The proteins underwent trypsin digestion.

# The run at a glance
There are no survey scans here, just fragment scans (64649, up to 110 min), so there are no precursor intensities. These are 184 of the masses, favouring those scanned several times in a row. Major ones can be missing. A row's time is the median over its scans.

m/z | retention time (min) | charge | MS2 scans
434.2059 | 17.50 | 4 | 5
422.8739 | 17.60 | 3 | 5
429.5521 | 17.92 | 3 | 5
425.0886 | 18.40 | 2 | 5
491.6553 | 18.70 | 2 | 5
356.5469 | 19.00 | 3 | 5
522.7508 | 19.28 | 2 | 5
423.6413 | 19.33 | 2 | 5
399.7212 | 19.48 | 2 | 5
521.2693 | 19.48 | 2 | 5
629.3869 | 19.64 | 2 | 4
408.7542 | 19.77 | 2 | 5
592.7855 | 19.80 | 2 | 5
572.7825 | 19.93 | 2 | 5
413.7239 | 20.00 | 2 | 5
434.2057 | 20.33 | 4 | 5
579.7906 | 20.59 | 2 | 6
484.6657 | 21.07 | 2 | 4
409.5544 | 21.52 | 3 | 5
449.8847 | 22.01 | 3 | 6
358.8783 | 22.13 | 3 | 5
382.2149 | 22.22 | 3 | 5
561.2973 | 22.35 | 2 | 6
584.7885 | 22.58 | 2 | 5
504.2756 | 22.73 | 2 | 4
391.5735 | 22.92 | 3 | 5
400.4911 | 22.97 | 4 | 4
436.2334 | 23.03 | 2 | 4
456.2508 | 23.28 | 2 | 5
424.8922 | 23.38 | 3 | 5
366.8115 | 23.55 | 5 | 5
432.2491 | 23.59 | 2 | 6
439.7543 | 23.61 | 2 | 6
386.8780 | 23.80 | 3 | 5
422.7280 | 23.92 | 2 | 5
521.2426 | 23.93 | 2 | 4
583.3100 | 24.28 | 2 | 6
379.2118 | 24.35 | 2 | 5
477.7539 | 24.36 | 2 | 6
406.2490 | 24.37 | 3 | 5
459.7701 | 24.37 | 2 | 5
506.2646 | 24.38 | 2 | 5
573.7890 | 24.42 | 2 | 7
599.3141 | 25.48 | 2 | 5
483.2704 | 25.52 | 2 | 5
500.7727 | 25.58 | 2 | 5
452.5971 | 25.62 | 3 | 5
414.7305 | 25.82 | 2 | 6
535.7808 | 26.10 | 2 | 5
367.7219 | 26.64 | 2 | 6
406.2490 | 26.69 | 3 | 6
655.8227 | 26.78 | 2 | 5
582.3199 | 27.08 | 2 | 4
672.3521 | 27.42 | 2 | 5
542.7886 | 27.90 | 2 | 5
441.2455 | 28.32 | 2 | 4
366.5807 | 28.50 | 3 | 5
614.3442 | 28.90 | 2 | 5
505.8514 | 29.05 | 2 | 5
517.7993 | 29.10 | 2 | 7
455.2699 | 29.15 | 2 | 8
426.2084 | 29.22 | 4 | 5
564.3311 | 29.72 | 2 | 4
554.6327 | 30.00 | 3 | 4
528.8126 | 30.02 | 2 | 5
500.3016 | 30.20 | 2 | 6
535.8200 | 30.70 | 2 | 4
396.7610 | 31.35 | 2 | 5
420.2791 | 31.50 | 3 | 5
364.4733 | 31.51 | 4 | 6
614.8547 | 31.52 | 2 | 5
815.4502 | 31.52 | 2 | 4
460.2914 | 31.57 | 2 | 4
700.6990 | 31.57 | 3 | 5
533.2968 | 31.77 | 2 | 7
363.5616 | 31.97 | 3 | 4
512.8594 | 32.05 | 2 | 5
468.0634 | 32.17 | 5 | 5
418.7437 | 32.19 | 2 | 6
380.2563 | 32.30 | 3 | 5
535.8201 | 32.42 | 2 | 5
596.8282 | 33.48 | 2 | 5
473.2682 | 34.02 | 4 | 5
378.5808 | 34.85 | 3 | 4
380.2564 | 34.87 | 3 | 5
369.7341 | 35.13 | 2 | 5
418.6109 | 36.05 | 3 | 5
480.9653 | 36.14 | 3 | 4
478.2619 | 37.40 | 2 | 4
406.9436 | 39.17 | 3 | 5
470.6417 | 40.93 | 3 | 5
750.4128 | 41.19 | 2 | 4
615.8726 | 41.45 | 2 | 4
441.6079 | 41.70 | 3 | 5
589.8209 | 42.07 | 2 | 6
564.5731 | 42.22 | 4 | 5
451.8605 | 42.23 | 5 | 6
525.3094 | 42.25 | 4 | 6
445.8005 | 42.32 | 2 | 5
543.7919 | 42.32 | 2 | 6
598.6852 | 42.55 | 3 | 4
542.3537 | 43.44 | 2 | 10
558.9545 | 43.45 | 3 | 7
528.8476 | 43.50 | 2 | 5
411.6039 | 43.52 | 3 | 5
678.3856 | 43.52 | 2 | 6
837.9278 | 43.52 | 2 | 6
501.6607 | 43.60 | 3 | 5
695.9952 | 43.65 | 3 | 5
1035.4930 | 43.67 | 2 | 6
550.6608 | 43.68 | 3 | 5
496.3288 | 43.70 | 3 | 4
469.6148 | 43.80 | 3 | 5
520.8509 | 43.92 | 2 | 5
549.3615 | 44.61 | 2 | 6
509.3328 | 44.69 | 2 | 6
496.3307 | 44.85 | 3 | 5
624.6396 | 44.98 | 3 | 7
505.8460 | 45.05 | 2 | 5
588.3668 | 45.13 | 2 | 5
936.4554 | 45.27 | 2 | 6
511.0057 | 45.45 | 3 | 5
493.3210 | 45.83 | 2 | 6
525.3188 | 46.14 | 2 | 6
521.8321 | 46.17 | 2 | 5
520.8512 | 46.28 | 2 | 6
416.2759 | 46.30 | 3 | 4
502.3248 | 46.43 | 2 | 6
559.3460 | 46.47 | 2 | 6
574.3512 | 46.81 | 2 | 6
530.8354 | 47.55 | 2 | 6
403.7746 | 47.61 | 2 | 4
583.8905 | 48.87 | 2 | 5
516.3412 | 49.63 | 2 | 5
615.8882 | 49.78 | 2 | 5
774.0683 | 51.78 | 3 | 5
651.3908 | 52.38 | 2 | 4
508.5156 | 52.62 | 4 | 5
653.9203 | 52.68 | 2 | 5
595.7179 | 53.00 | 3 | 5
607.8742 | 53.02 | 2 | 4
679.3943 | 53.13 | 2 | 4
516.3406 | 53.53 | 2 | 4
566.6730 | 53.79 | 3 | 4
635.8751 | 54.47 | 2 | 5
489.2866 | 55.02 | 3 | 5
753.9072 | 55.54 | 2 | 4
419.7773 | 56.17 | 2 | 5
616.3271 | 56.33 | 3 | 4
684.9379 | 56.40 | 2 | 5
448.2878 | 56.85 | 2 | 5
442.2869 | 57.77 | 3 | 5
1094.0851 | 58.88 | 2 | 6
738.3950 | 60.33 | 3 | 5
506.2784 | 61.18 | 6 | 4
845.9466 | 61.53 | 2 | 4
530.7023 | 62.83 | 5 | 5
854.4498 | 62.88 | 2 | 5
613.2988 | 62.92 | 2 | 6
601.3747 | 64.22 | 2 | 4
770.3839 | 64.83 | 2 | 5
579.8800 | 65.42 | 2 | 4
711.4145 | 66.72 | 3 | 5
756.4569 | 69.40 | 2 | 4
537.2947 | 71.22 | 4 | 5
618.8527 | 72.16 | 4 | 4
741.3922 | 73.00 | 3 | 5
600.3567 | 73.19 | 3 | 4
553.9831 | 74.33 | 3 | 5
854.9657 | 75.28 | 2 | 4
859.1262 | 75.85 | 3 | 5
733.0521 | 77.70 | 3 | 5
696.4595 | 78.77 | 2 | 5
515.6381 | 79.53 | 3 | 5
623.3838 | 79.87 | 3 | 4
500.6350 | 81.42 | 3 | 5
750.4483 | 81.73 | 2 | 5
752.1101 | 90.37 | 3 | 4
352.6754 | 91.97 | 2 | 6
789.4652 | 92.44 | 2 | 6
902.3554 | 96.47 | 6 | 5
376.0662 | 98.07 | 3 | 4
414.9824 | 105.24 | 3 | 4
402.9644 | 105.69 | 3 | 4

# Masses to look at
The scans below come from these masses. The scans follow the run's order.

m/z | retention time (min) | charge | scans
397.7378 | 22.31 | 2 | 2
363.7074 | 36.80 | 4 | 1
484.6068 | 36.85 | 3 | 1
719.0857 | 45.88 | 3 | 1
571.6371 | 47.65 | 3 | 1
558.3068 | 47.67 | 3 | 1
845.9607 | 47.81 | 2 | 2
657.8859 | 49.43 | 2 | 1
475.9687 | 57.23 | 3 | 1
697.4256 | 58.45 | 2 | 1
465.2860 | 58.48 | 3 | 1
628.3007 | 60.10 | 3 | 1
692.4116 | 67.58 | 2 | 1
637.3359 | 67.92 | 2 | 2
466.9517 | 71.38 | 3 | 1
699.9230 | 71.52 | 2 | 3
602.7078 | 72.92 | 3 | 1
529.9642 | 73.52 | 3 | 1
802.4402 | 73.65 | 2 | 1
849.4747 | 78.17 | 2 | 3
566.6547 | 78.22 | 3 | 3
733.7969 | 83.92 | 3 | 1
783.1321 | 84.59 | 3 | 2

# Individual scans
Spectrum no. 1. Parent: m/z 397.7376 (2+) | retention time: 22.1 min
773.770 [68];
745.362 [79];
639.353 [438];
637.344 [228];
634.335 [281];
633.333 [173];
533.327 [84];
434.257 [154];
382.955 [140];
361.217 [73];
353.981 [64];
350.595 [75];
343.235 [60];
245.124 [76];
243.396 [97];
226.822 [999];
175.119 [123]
Fragment annotation: none
Best hit: no peptide assigned

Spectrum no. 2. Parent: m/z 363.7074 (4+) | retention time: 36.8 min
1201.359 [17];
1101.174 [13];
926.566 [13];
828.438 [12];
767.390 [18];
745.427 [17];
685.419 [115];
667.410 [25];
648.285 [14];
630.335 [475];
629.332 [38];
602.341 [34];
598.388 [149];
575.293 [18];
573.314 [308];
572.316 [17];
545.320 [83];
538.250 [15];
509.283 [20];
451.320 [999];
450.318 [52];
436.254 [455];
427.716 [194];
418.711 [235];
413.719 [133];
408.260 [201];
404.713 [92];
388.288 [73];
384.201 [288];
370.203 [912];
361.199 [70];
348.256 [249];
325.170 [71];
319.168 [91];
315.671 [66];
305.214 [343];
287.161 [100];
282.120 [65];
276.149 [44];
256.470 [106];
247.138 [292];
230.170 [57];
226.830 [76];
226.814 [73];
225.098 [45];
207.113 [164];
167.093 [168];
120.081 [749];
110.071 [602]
Fragment annotation: y1 = 451.32, y2 = 598.39, y3 = 685.42, b1 = 436.25, b2 = 573.31, b2 2+ = 287.16, b3 = 630.34, b3 2+ = 315.67, b4 = 767.39, b4 2+ = 384.20, b4 3+ = 256.47, b5 2+ = 427.72, y3-H2O = 667.41, b5-H2O 2+ = 418.71, a1 = 408.26, a2 = 545.32, a3 = 602.34, internal HS = 225.10, internal GHS = 282.12, imm H = 110.07, imm F = 120.08, intact tag = 305.21
Best hit: [TMTpro]-MHGHSFK[TMTpro]
Est. probability: 0.99

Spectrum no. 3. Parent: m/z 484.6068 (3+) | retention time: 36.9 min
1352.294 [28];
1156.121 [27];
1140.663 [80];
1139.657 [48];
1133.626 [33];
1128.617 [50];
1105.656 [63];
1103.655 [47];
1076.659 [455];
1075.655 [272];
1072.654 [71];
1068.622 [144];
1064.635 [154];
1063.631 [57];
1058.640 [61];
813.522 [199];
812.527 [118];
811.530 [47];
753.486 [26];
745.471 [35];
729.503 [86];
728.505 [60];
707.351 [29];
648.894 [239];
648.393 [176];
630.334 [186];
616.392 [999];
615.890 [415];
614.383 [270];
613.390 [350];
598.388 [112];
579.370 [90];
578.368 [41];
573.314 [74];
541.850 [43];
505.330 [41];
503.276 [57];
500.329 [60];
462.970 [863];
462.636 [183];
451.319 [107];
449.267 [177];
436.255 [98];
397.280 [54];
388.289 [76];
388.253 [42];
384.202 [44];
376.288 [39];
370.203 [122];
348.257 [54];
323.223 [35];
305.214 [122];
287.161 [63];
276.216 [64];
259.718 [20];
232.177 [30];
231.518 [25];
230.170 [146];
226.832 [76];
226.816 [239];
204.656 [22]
The same neutral mass as scan 2, at another charge and at about the same time. The peaks in common include that scan's b1, b2, b2 2+, b3, b4 2+, y1 and y2.
Fragment annotation: y1 = 451.32, y2 = 598.39, b1 = 436.26, b2 = 573.31, b2 2+ = 287.16, b3 = 630.33, b4 2+ = 384.20, intact tag = 305.21
Best hit: [TMTpro]-MHGHSFK[TMTpro]
Est. probability: 0.90

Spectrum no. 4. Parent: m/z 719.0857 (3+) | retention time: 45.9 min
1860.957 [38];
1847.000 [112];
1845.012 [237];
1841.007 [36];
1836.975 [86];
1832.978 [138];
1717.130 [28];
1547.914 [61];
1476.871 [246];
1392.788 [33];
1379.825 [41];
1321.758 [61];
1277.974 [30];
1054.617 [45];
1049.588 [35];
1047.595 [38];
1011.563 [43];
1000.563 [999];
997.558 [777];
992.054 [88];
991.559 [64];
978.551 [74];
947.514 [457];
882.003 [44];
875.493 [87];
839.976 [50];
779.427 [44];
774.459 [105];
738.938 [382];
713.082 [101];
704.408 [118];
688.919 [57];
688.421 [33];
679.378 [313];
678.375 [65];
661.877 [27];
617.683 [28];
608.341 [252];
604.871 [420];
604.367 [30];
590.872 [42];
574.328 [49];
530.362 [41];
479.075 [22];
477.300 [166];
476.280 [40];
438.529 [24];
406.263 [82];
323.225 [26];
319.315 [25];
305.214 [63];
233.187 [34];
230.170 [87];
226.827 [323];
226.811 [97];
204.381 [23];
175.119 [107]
Fragment annotation: y1 = 175.12, y4 = 476.28, y6 = 678.38, y7 = 779.43, y9 = 947.51, y10 = 1379.83, y11 = 1476.87, y11 2+ = 738.94, y12 = 1547.91, y12 2+ = 774.46, y13 2+ = 839.98, y14 2+ = 875.49, b1 = 406.26, b2 = 477.30, b3 = 608.34, b4 = 679.38, b6 2+ = 604.87, b8 2+ = 688.92, b12-H2O 2+ = 882.00, parent-H2O 3+ = 713.08, internal PK[TMTpro] = 530.36, intact tag = 305.21
Best hit: [TMTpro]-TAMAPK[TMTpro]PATTTTVTR
Est. probability: 0.99

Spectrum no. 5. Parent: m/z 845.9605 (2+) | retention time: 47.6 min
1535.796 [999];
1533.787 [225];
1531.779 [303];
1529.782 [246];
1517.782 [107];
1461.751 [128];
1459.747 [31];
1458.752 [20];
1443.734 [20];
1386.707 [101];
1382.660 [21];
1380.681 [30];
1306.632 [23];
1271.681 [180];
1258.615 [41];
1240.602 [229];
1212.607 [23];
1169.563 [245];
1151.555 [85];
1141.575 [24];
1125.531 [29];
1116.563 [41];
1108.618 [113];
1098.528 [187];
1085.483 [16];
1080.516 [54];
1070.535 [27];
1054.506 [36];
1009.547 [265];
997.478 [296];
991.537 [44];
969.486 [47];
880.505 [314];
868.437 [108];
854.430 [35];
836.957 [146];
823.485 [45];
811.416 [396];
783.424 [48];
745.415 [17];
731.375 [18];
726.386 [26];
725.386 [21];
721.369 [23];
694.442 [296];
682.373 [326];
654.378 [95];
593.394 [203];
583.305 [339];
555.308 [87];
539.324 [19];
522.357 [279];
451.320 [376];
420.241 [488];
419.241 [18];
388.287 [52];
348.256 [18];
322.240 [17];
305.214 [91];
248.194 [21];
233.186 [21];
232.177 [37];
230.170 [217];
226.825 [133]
Fragment annotation: y1 = 451.32, y2 = 522.36, y3 = 593.39, y4 = 694.44, y5 = 823.49, y6 = 880.51, y7 = 1009.55, y8 = 1108.62, y9 = 1271.68, b1 = 420.24, b2 = 583.31, b3 = 682.37, b4 = 811.42, b5 = 868.44, b6 = 997.48, b7 = 1098.53, b8 = 1169.56, b9 = 1240.60, y7-H2O = 991.54, b7-H2O = 1080.52, b8-H2O = 1151.56, a2 = 555.31, a3 = 654.38, a4 = 783.42, a6 = 969.49, a7 = 1070.54, a8 = 1141.58, a9 = 1212.61, parent-H2O 2+ = 836.96, intact tag = 305.21
Best hit: [TMTpro]-DYVEGETAAK[TMTpro]
Est. probability: 0.99

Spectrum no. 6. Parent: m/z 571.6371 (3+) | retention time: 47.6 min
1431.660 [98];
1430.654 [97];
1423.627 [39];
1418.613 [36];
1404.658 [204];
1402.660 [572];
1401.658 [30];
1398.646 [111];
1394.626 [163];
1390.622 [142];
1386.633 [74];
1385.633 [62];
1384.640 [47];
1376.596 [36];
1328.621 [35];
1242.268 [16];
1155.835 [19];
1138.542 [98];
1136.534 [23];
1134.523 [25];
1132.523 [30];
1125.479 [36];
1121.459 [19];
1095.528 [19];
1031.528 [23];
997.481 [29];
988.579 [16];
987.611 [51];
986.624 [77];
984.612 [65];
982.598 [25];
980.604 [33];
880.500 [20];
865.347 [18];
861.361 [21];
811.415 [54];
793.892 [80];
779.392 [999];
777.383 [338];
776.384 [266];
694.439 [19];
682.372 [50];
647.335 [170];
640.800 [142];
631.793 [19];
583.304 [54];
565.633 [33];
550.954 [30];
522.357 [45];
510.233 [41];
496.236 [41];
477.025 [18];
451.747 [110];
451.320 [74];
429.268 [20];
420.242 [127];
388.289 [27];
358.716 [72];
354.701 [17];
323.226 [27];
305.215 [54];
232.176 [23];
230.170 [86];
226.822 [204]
Fragment annotation: y1 = 451.32, y2 = 522.36, y4 = 694.44, y6 2+ = 451.75, y7 = 1031.53, y9 2+ = 647.34, b1 = 420.24, b2 = 583.30, b3 = 682.37, b4 = 811.42, parent-H2O 3+ = 565.63, intact tag = 305.22
Best hit: [TMTpro]-DYVEGETAAK[TMTpro], carrying a sodium ion in place of a proton (+21.982 Da) at an undetermined site
Est. probability: 0.40
Alternatives: another sequence or form (prob. 0.60)

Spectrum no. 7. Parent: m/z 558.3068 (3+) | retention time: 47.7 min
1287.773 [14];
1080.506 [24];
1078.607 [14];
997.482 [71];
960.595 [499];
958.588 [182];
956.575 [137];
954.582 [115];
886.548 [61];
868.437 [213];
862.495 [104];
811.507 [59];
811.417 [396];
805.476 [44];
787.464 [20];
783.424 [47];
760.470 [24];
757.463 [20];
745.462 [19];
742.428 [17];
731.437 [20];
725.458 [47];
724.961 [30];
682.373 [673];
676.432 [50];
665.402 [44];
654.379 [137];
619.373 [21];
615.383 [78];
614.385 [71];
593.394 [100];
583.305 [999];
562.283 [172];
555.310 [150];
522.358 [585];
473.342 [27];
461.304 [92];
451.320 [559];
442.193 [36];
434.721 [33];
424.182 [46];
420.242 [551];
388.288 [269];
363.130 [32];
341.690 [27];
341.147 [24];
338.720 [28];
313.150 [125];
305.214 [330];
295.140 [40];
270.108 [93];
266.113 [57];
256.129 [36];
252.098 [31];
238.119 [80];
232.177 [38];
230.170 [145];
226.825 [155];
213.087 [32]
Relative to scan 5, the neutral mass is about 18.01 Da lighter. Shared peaks include scan 5's b2, b3, b4, b5, b6, y1, y2 and y3. Shifted by that mass: scan 5's y4 to 676.43, y5 to 805.48, y6 to 862.50.
Fragment annotation: y1 = 451.32, y2 = 522.36, y3 = 593.39, y4 = 676.43, y4 2+ = 338.72, y5 = 805.48, y6 = 862.50, b1 = 420.24, b2 = 583.31, b3 = 682.37, b4 = 811.42, b5 = 868.44, b6 = 997.48, y5-H2O = 787.46, a2 = 555.31, a3 = 654.38, a4 = 783.42, internal ET[Dehydrated] = 213.09, internal GET[Dehydrated]-H2O = 252.10, internal GET[Dehydrated] = 270.11, internal GET[Dehydrated]A = 341.15, intact tag = 305.21
Best hit: [TMTpro]-DYVEGET[Dehydrated]AAK[TMTpro]
Est. probability: 0.90

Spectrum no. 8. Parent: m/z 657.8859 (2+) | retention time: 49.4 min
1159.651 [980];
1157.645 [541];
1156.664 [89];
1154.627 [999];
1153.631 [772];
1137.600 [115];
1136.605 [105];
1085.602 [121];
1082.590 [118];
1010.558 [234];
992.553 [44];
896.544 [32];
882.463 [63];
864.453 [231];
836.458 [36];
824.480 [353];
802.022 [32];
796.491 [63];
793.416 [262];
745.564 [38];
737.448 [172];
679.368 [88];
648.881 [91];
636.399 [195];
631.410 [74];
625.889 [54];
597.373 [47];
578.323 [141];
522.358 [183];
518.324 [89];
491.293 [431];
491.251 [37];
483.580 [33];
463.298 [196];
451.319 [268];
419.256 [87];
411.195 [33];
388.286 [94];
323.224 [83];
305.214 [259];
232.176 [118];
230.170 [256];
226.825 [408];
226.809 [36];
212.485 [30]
Fragment annotation: y1 = 451.32, y2 = 522.36, y3 = 636.40, y4 = 737.45, b3 = 578.32, b4 = 679.37, b5 = 793.42, b6 = 864.45, a6 = 836.46, parent-H2O 2+ = 648.88, intact tag = 305.21
Best hit: [TMTpro]-AMATNAK[TMTpro]
Est. probability: 0.50
Alternatives: another sequence or form (prob. 0.50)

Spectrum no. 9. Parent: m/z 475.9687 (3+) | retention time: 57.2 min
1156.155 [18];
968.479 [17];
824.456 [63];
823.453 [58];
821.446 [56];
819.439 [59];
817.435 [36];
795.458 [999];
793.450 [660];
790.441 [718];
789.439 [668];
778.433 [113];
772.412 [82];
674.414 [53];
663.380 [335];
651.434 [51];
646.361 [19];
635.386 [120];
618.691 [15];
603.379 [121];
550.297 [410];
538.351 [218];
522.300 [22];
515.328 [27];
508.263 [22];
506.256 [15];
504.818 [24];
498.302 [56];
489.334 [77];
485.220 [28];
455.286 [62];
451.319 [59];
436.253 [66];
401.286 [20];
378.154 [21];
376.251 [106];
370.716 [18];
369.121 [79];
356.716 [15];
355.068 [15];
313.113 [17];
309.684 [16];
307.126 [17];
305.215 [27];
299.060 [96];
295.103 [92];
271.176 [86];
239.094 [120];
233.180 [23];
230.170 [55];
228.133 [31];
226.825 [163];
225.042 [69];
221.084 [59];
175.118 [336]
Fragment annotation: y1 = 451.32, y2 = 538.35, y3 = 651.43, b1 = 376.25, b2 = 489.33, b3 = 603.38, b4 = 674.41, intact tag = 305.22
Best hit: [TMTpro]-AINATLSK[TMTpro]
Est. probability: 0.90

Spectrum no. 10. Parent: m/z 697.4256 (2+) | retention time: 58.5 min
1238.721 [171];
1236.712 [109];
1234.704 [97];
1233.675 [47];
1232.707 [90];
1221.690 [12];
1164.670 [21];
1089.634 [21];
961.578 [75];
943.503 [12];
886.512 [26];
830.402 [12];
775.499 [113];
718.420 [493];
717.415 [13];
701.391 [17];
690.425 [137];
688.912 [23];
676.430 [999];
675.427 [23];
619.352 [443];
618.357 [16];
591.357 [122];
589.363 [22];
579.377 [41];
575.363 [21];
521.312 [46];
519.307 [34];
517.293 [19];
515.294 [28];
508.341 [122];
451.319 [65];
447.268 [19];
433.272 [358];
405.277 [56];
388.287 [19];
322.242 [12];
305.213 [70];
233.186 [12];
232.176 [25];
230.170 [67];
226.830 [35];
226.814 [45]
Fragment annotation: y1 = 451.32, y2 = 508.34, y3 = 579.38, y4 = 676.43, y5 = 775.50, y6 = 961.58, b1 = 433.27, b2 = 619.35, b3 = 718.42, b5 = 886.51, b3-NH3 = 701.39, a1 = 405.28, a2 = 591.36, a3 = 690.43, parent-NH3 2+ = 688.91, intact tag = 305.21
Best hit: [TMTpro]-QWVPAGK[TMTpro]
Est. probability: 0.99

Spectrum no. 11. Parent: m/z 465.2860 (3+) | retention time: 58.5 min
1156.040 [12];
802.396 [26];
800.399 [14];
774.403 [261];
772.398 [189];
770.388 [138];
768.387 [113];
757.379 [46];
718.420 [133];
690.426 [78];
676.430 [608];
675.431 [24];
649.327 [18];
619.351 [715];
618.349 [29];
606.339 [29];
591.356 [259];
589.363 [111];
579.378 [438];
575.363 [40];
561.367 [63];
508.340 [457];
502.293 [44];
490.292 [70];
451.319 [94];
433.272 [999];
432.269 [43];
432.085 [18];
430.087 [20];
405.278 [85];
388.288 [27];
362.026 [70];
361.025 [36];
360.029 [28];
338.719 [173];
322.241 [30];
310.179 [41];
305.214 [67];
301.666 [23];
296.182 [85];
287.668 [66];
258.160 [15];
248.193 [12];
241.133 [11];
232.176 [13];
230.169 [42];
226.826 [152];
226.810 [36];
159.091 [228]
The same neutral mass as scan 10, at another charge and at about the same time. Shared peaks include that scan's b1, b2, b3, y1, y2, y3 and y4.
Fragment annotation: y1 = 451.32, y2 = 508.34, y3 = 579.38, y4 = 676.43, y4 2+ = 338.72, b1 = 433.27, b2 = 619.35, b3 = 718.42, y3-H2O = 561.37, a1 = 405.28, a2 = 591.36, a3 = 690.43, imm W = 159.09, intact tag = 305.21
Best hit: [TMTpro]-QWVPAGK[TMTpro]
Est. probability: 0.99

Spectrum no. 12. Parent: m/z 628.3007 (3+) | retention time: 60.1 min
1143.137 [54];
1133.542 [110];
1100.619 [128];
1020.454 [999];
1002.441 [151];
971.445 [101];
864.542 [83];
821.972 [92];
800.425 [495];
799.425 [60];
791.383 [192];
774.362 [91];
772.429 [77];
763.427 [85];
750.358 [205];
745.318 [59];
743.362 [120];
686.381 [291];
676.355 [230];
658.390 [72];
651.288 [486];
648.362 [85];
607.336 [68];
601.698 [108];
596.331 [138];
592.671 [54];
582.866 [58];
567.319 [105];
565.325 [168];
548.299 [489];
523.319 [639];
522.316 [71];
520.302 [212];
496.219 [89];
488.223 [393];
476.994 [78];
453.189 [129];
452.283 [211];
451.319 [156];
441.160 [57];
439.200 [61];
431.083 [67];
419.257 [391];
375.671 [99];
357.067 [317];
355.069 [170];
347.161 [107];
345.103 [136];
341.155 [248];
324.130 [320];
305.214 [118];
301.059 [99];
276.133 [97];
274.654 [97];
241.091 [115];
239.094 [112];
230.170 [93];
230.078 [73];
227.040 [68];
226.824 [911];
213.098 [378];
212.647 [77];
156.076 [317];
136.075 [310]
Fragment annotation: y1 = 156.08, y2 = 213.10, y3 = 341.16, y4 = 488.22, y5 = 651.29, y6 = 750.36, b1 = 419.26, b2 = 548.30, b3 = 676.36, b4 = 791.38, b7 = 1020.45, b8 = 1133.54, y3-NH3 = 324.13, b4-NH3 = 774.36, b7-H2O = 1002.44, a2 = 520.30, a3 = 648.36, internal DGG = 230.08, internal FQ = 276.13, internal DGGD = 345.10, internal YFQ = 439.20, internal YFQG = 496.22, imm Y = 136.08, intact tag = 305.21
Best hit: [TMTpro]-NEQDGGDLVYFQGH
Est. probability: 0.99

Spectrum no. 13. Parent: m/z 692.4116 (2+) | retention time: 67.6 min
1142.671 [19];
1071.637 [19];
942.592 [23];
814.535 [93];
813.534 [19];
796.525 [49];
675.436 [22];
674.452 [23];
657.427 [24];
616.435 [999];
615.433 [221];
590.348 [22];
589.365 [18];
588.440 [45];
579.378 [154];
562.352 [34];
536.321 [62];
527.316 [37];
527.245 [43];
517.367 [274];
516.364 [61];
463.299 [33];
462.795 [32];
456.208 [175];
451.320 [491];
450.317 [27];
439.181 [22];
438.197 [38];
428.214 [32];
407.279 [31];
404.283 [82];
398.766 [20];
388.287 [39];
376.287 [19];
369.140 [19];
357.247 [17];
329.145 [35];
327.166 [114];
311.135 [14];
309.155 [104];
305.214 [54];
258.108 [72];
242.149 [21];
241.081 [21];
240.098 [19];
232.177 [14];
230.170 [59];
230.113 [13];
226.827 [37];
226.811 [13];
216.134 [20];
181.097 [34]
Fragment annotation: none
Best hit: not identified

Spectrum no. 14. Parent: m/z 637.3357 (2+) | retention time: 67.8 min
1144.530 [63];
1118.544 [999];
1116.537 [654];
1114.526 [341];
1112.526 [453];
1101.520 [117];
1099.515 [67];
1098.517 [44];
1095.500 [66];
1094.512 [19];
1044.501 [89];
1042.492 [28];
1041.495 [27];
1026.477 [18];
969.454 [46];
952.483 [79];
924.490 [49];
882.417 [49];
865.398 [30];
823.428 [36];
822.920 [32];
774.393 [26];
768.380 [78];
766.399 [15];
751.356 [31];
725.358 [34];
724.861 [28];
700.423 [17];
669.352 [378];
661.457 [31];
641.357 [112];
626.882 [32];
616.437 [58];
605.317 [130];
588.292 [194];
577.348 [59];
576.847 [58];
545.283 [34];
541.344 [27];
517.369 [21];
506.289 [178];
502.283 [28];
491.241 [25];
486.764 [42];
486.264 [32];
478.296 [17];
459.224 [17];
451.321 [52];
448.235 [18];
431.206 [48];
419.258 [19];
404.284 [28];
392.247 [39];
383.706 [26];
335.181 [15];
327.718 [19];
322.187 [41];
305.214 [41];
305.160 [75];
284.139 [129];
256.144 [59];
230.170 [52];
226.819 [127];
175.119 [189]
Fragment annotation: y1 = 175.12, y2 = 322.19, y4 = 605.32, y5 = 768.38, y6 = 882.42, b1 = 392.25, b2 = 506.29, b3 = 669.35, b4 = 766.40, b5 = 952.48, y2-NH3 = 305.16, y3-NH3 = 491.24, y4-NH3 = 588.29, y5-NH3 = 751.36, y6-NH3 = 865.40, a2 = 478.30, a3 = 641.36, a5 = 924.49, internal PWF = 431.21, intact tag = 305.21
Best hit: [TMTpro]-SNYPWFR
Est. probability: 0.99

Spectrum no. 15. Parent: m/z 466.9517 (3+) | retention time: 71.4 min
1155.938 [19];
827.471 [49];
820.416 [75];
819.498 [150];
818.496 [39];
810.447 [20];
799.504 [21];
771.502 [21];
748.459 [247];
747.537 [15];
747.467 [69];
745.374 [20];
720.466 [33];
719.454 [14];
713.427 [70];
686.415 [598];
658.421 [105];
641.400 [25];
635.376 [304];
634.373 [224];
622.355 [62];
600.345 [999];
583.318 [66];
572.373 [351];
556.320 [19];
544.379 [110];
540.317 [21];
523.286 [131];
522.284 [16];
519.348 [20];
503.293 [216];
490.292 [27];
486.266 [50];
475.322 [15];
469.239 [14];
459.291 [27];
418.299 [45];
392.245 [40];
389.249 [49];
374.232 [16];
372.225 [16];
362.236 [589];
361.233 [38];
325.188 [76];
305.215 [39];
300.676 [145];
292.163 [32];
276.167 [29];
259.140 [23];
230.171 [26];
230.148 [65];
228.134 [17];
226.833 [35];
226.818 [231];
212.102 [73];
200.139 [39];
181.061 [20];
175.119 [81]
Fragment annotation: y1 = 175.12, y2 = 276.17, y3 = 389.25, y4 = 503.29, y5 = 600.35, y5 2+ = 300.68, y6 = 713.43, y7 = 827.47, b1 = 362.24, b2 = 459.29, b3 = 572.37, b4 = 686.42, b5 = 799.50, y2-NH3 = 259.14, y3-NH3 = 372.23, y4-NH3 = 486.27, y5-NH3 = 583.32, y5-NH3 2+ = 292.16, y7-NH3 = 810.45, a3 = 544.38, a4 = 658.42, a5 = 771.50, internal LN-CO = 200.14, internal PN = 212.10, internal LN = 228.13, internal PLN = 325.19, intact tag = 305.22
Best hit: [TMTpro]-GPLNLPNLTR
Est. probability: 0.99

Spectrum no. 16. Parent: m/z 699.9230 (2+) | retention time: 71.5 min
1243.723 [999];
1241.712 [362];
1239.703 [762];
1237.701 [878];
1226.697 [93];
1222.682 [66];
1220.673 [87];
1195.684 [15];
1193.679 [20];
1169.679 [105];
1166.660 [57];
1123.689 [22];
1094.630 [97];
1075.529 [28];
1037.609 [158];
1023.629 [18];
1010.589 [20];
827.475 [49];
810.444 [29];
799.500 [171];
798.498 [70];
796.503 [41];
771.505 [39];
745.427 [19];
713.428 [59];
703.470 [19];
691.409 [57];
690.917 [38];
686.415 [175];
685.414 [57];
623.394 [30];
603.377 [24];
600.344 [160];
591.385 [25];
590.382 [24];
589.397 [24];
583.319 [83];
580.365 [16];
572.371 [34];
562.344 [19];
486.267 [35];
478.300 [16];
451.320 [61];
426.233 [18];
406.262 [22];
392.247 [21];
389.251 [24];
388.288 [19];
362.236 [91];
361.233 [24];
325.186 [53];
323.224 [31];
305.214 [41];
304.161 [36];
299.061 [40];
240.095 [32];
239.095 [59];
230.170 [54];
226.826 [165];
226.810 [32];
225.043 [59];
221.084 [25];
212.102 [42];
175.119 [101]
The same neutral mass as scan 15, in a different charge state and at about the same time. The peaks in common include scan 15's b3, b4, b5, y1, y3, y5, y6 and y7.
Fragment annotation: y1 = 175.12, y3 = 389.25, y5 = 600.34, y6 = 713.43, y7 = 827.48, y9 = 1037.61, b1 = 362.24, b3 = 572.37, b4 = 686.42, b5 = 799.50, b7 = 1010.59, b8 = 1123.69, y4-NH3 = 486.27, y5-NH3 = 583.32, y7-NH3 = 810.44, a5 = 771.51, parent-H2O 2+ = 690.92, parent-NH3 2+ = 691.41, internal PLN = 325.19, internal PNLT = 426.23, intact tag = 305.21
Best hit: [TMTpro]-GPLNLPNLTR
Est. probability: 0.99

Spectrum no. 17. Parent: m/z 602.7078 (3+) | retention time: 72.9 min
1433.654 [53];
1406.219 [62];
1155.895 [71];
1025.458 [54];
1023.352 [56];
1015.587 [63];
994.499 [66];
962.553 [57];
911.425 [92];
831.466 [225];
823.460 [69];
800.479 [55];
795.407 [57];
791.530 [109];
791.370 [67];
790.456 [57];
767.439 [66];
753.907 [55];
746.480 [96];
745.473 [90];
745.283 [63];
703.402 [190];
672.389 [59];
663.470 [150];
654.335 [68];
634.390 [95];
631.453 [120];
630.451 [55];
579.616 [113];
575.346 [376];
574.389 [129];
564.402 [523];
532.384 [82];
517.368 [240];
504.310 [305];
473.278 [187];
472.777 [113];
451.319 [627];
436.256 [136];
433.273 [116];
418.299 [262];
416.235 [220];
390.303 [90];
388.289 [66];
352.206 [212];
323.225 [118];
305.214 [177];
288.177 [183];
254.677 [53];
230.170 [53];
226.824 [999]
Fragment annotation: y1 = 451.32, y2 = 564.40, y3 = 663.47, y4 = 791.53, b1 = 433.27, b2 = 504.31, b3 = 575.35, b4 = 703.40, b5 = 831.47, b7 = 1015.59, intact tag = 305.21
Best hit: [TMTpro]-QAAQQLAQVLK[TMTpro]
Est. probability: 0.99

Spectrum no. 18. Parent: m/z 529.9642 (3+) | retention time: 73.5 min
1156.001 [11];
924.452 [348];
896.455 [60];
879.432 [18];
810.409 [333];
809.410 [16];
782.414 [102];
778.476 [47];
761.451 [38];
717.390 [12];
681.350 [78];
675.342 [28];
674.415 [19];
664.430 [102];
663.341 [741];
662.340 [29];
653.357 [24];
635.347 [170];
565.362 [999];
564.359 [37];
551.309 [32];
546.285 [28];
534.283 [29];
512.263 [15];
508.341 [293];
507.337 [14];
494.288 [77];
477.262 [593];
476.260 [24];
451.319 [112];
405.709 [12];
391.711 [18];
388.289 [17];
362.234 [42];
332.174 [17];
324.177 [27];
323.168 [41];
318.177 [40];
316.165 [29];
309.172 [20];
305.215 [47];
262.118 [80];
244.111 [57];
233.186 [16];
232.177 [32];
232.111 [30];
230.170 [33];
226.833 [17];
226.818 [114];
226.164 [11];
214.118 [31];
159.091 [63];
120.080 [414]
Fragment annotation: y1 = 451.32, y1 2+ = 226.16, y2 = 508.34, y3 = 565.36, y4 = 664.43, y5 = 778.48, b1 = 362.23, b2 = 477.26, b3 = 663.34, b4 = 810.41, b5 = 924.45, y5-NH3 = 761.45, a3 = 635.35, a4 = 782.41, a5 = 896.46, internal NV = 214.12, internal FN = 262.12, imm F = 120.08, imm W = 159.09, intact tag = 305.22
Best hit: [TMTpro]-GDWFNVGGK[TMTpro]
Est. probability: 0.99

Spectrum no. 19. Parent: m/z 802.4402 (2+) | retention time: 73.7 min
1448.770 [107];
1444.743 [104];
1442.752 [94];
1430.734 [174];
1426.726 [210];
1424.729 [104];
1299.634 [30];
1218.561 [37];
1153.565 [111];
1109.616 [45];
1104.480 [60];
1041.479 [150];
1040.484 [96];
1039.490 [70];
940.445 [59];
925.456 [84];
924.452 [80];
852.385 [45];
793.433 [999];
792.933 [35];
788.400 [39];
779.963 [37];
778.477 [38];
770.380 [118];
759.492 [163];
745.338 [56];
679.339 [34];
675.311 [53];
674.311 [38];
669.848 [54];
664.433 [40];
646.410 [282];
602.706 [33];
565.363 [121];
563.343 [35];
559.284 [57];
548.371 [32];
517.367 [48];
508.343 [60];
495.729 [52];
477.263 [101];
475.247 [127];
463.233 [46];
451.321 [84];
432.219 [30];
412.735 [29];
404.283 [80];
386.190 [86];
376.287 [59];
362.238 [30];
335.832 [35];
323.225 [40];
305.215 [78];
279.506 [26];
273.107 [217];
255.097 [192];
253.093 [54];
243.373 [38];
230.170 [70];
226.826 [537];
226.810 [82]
Relative to scan 18, this peptide measures about 16.00 Da heavier. Shared peaks include that scan's b1, b2, y1, y2, y3, y4 and y5. Shifted by that mass: scan 18's b3 to 679.34, b5 to 940.45.
Fragment annotation: y1 = 451.32, y2 = 508.34, y3 = 565.36, y4 = 664.43, y5 = 778.48, b1 = 362.24, b2 = 477.26, b3 = 679.34, b5 = 940.45, b8 = 1153.57, parent-H2O 2+ = 793.43, intact tag = 305.22
Best hit: [TMTpro]-GDW[Oxidation]FNVGGK[TMTpro]
Est. probability: 0.75
Alternatives: another sequence or form (prob. 0.25)

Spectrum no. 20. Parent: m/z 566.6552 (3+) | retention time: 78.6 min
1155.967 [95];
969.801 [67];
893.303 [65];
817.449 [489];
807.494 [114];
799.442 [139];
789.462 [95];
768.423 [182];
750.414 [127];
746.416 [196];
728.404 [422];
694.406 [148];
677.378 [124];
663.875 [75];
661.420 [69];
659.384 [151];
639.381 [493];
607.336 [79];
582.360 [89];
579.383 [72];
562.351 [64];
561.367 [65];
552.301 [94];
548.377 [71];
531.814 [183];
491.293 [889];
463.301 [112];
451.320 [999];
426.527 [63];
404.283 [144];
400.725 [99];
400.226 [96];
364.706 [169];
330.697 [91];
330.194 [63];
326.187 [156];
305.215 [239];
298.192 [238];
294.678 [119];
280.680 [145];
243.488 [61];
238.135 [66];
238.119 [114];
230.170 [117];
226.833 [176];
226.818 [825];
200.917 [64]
Fragment annotation: y1 = 451.32, y2 = 582.36, y3 = 639.38, y4 = 768.42, b1 = 491.29, b3 = 659.38, b4 = 746.42, b5 = 817.45, y4-H2O = 750.41, b4-H2O = 728.40, b5-H2O = 799.44, a1 = 463.30, a5 = 789.46, intact tag = 305.22
Best hit: [TMTpro]-WPASAIEGMK[TMTpro]
Est. probability: 0.99

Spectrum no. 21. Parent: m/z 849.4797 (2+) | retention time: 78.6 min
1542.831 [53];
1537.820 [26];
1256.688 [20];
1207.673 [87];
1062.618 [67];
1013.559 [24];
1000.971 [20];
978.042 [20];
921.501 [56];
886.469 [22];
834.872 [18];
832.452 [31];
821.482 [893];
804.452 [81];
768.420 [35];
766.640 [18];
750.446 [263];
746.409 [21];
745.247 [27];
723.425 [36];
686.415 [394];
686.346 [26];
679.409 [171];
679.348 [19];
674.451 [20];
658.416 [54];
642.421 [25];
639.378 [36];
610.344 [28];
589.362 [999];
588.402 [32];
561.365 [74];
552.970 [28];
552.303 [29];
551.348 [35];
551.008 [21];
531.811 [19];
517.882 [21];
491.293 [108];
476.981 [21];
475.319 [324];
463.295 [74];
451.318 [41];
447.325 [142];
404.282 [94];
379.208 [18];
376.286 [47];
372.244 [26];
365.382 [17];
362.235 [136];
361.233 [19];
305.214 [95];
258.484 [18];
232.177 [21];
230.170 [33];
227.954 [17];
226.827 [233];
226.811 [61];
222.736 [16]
The same neutral mass as scan 20, at another charge and at about the same time. The peaks in common include that scan's b1, b4, y1, y3 and y4.
Fragment annotation: y1 = 451.32, y3 = 639.38, y4 = 768.42, y9 = 1207.67, b1 = 491.29, b4 = 746.41, a1 = 463.30, intact tag = 305.21
Best hit: [TMTpro]-WPASAIEGMK[TMTpro]
Est. probability: 0.90

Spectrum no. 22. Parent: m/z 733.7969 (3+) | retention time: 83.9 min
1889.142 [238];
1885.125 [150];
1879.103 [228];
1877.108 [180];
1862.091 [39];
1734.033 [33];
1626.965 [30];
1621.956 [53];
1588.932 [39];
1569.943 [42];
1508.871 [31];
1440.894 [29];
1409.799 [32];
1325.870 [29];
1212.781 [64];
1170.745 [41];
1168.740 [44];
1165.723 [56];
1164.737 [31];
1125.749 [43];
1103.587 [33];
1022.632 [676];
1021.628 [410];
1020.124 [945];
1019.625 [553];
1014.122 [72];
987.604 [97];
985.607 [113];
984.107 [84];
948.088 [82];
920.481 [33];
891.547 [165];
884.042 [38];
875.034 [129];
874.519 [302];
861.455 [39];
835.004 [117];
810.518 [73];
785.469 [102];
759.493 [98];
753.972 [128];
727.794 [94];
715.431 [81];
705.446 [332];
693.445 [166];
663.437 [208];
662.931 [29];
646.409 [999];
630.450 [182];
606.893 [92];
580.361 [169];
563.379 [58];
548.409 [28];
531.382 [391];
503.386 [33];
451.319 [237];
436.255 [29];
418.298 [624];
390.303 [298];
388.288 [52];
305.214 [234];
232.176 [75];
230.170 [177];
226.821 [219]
Fragment annotation: y1 = 451.32, y2 = 580.36, y3 = 693.45, y4 = 1125.75, y4 2+ = 563.38, y5 = 1212.78, y5 2+ = 606.89, y6 = 1325.87, y6 2+ = 663.44, y7 = 1440.89, y8 = 1569.94, y8 2+ = 785.47, y9 2+ = 835.00, y10 2+ = 891.55, b1 = 418.30, b2 = 531.38, b3 = 630.45, b4 = 759.49, b5 = 874.52, b6 = 987.60, b8 2+ = 753.97, b9 2+ = 810.52, b10 2+ = 875.03, a1 = 390.30, a2 = 503.39, parent-H2O 3+ = 727.79, intact tag = 305.21
Best hit: [TMTpro]-LLVEDISK[TMTpro]LEK[TMTpro]
Est. probability: 0.99

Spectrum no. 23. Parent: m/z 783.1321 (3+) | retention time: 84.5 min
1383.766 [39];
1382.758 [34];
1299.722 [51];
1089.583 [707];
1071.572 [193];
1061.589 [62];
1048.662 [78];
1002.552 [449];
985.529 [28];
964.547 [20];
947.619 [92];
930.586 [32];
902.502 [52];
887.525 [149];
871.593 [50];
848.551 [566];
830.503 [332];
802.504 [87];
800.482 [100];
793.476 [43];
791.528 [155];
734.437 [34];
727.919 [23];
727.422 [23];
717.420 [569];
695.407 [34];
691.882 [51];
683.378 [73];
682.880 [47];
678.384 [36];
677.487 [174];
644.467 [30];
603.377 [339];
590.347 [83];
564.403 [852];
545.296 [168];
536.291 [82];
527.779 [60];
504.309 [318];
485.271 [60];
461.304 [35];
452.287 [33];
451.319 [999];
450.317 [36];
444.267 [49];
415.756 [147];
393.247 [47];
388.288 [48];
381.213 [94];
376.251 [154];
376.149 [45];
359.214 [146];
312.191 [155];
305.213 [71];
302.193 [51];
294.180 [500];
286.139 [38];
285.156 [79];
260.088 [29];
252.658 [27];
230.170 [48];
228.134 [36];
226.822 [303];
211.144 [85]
Fragment annotation: y1 = 451.32, y2 = 564.40, y3 = 677.49, y4 = 791.53, y5 = 848.55, y6 = 947.62, y7 = 1048.66, b1 = 376.25, b2 = 504.31, b3 = 603.38, b4 = 717.42, b5 = 830.50, b6 = 887.53, b7 = 1002.55, b8 = 1089.58, b10 = 1299.72, y6-NH3 = 930.59, b7-NH3 = 985.53, b8-H2O = 1071.57, b11-H2O = 1382.76, a5 = 802.50, a8 = 1061.59, internal PL = 211.14, internal QV = 228.13, internal GDS = 260.09, internal NLG = 285.16, internal LGD = 286.14, internal PLT-H2O = 294.18, internal PLT = 312.19, intact tag = 305.21, b11-H2O iso1 = 1383.77
Best hit: [TMTpro]-AQVNLGDSPLTVGNLIK[TMTpro]
Est. probability: 0.99

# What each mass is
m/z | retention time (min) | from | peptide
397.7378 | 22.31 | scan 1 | not assigned
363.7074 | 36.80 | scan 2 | [TMTpro]-MHGHSFK[TMTpro]
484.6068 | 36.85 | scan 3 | [TMTpro]-MHGHSFK[TMTpro]
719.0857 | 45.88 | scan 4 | [TMTpro]-TAMAPK[TMTpro]PATTTTVTR
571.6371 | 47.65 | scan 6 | [TMTpro]-DYVEGETAAK[TMTpro] with a sodium ion in place of a proton (+21.982 Da); the site is not settled (only a guess)
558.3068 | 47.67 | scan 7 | [TMTpro]-DYVEGET[Dehydrated]AAK[TMTpro]
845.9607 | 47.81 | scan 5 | [TMTpro]-DYVEGETAAK[TMTpro]
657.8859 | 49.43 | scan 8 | [TMTpro]-AMATNAK[TMTpro] (only a guess)
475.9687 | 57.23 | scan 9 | [TMTpro]-AINATLSK[TMTpro]
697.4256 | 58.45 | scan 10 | [TMTpro]-QWVPAGK[TMTpro]
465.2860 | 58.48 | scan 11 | [TMTpro]-QWVPAGK[TMTpro]
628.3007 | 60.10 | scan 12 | [TMTpro]-NEQDGGDLVYFQGH
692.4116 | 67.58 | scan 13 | not assigned
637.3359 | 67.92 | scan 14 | [TMTpro]-SNYPWFR
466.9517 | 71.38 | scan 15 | [TMTpro]-GPLNLPNLTR
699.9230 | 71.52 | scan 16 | [TMTpro]-GPLNLPNLTR
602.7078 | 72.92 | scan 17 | [TMTpro]-QAAQQLAQVLK[TMTpro]
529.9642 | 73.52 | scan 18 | [TMTpro]-GDWFNVGGK[TMTpro]
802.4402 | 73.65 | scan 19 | [TMTpro]-GDW[Oxidation]FNVGGK[TMTpro] (uncertain)
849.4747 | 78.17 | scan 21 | [TMTpro]-WPASAIEGMK[TMTpro]
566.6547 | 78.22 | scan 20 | [TMTpro]-WPASAIEGMK[TMTpro]
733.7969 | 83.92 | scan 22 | [TMTpro]-LLVEDISK[TMTpro]LEK[TMTpro]
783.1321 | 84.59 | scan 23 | [TMTpro]-AQVNLGDSPLTVGNLIK[TMTpro]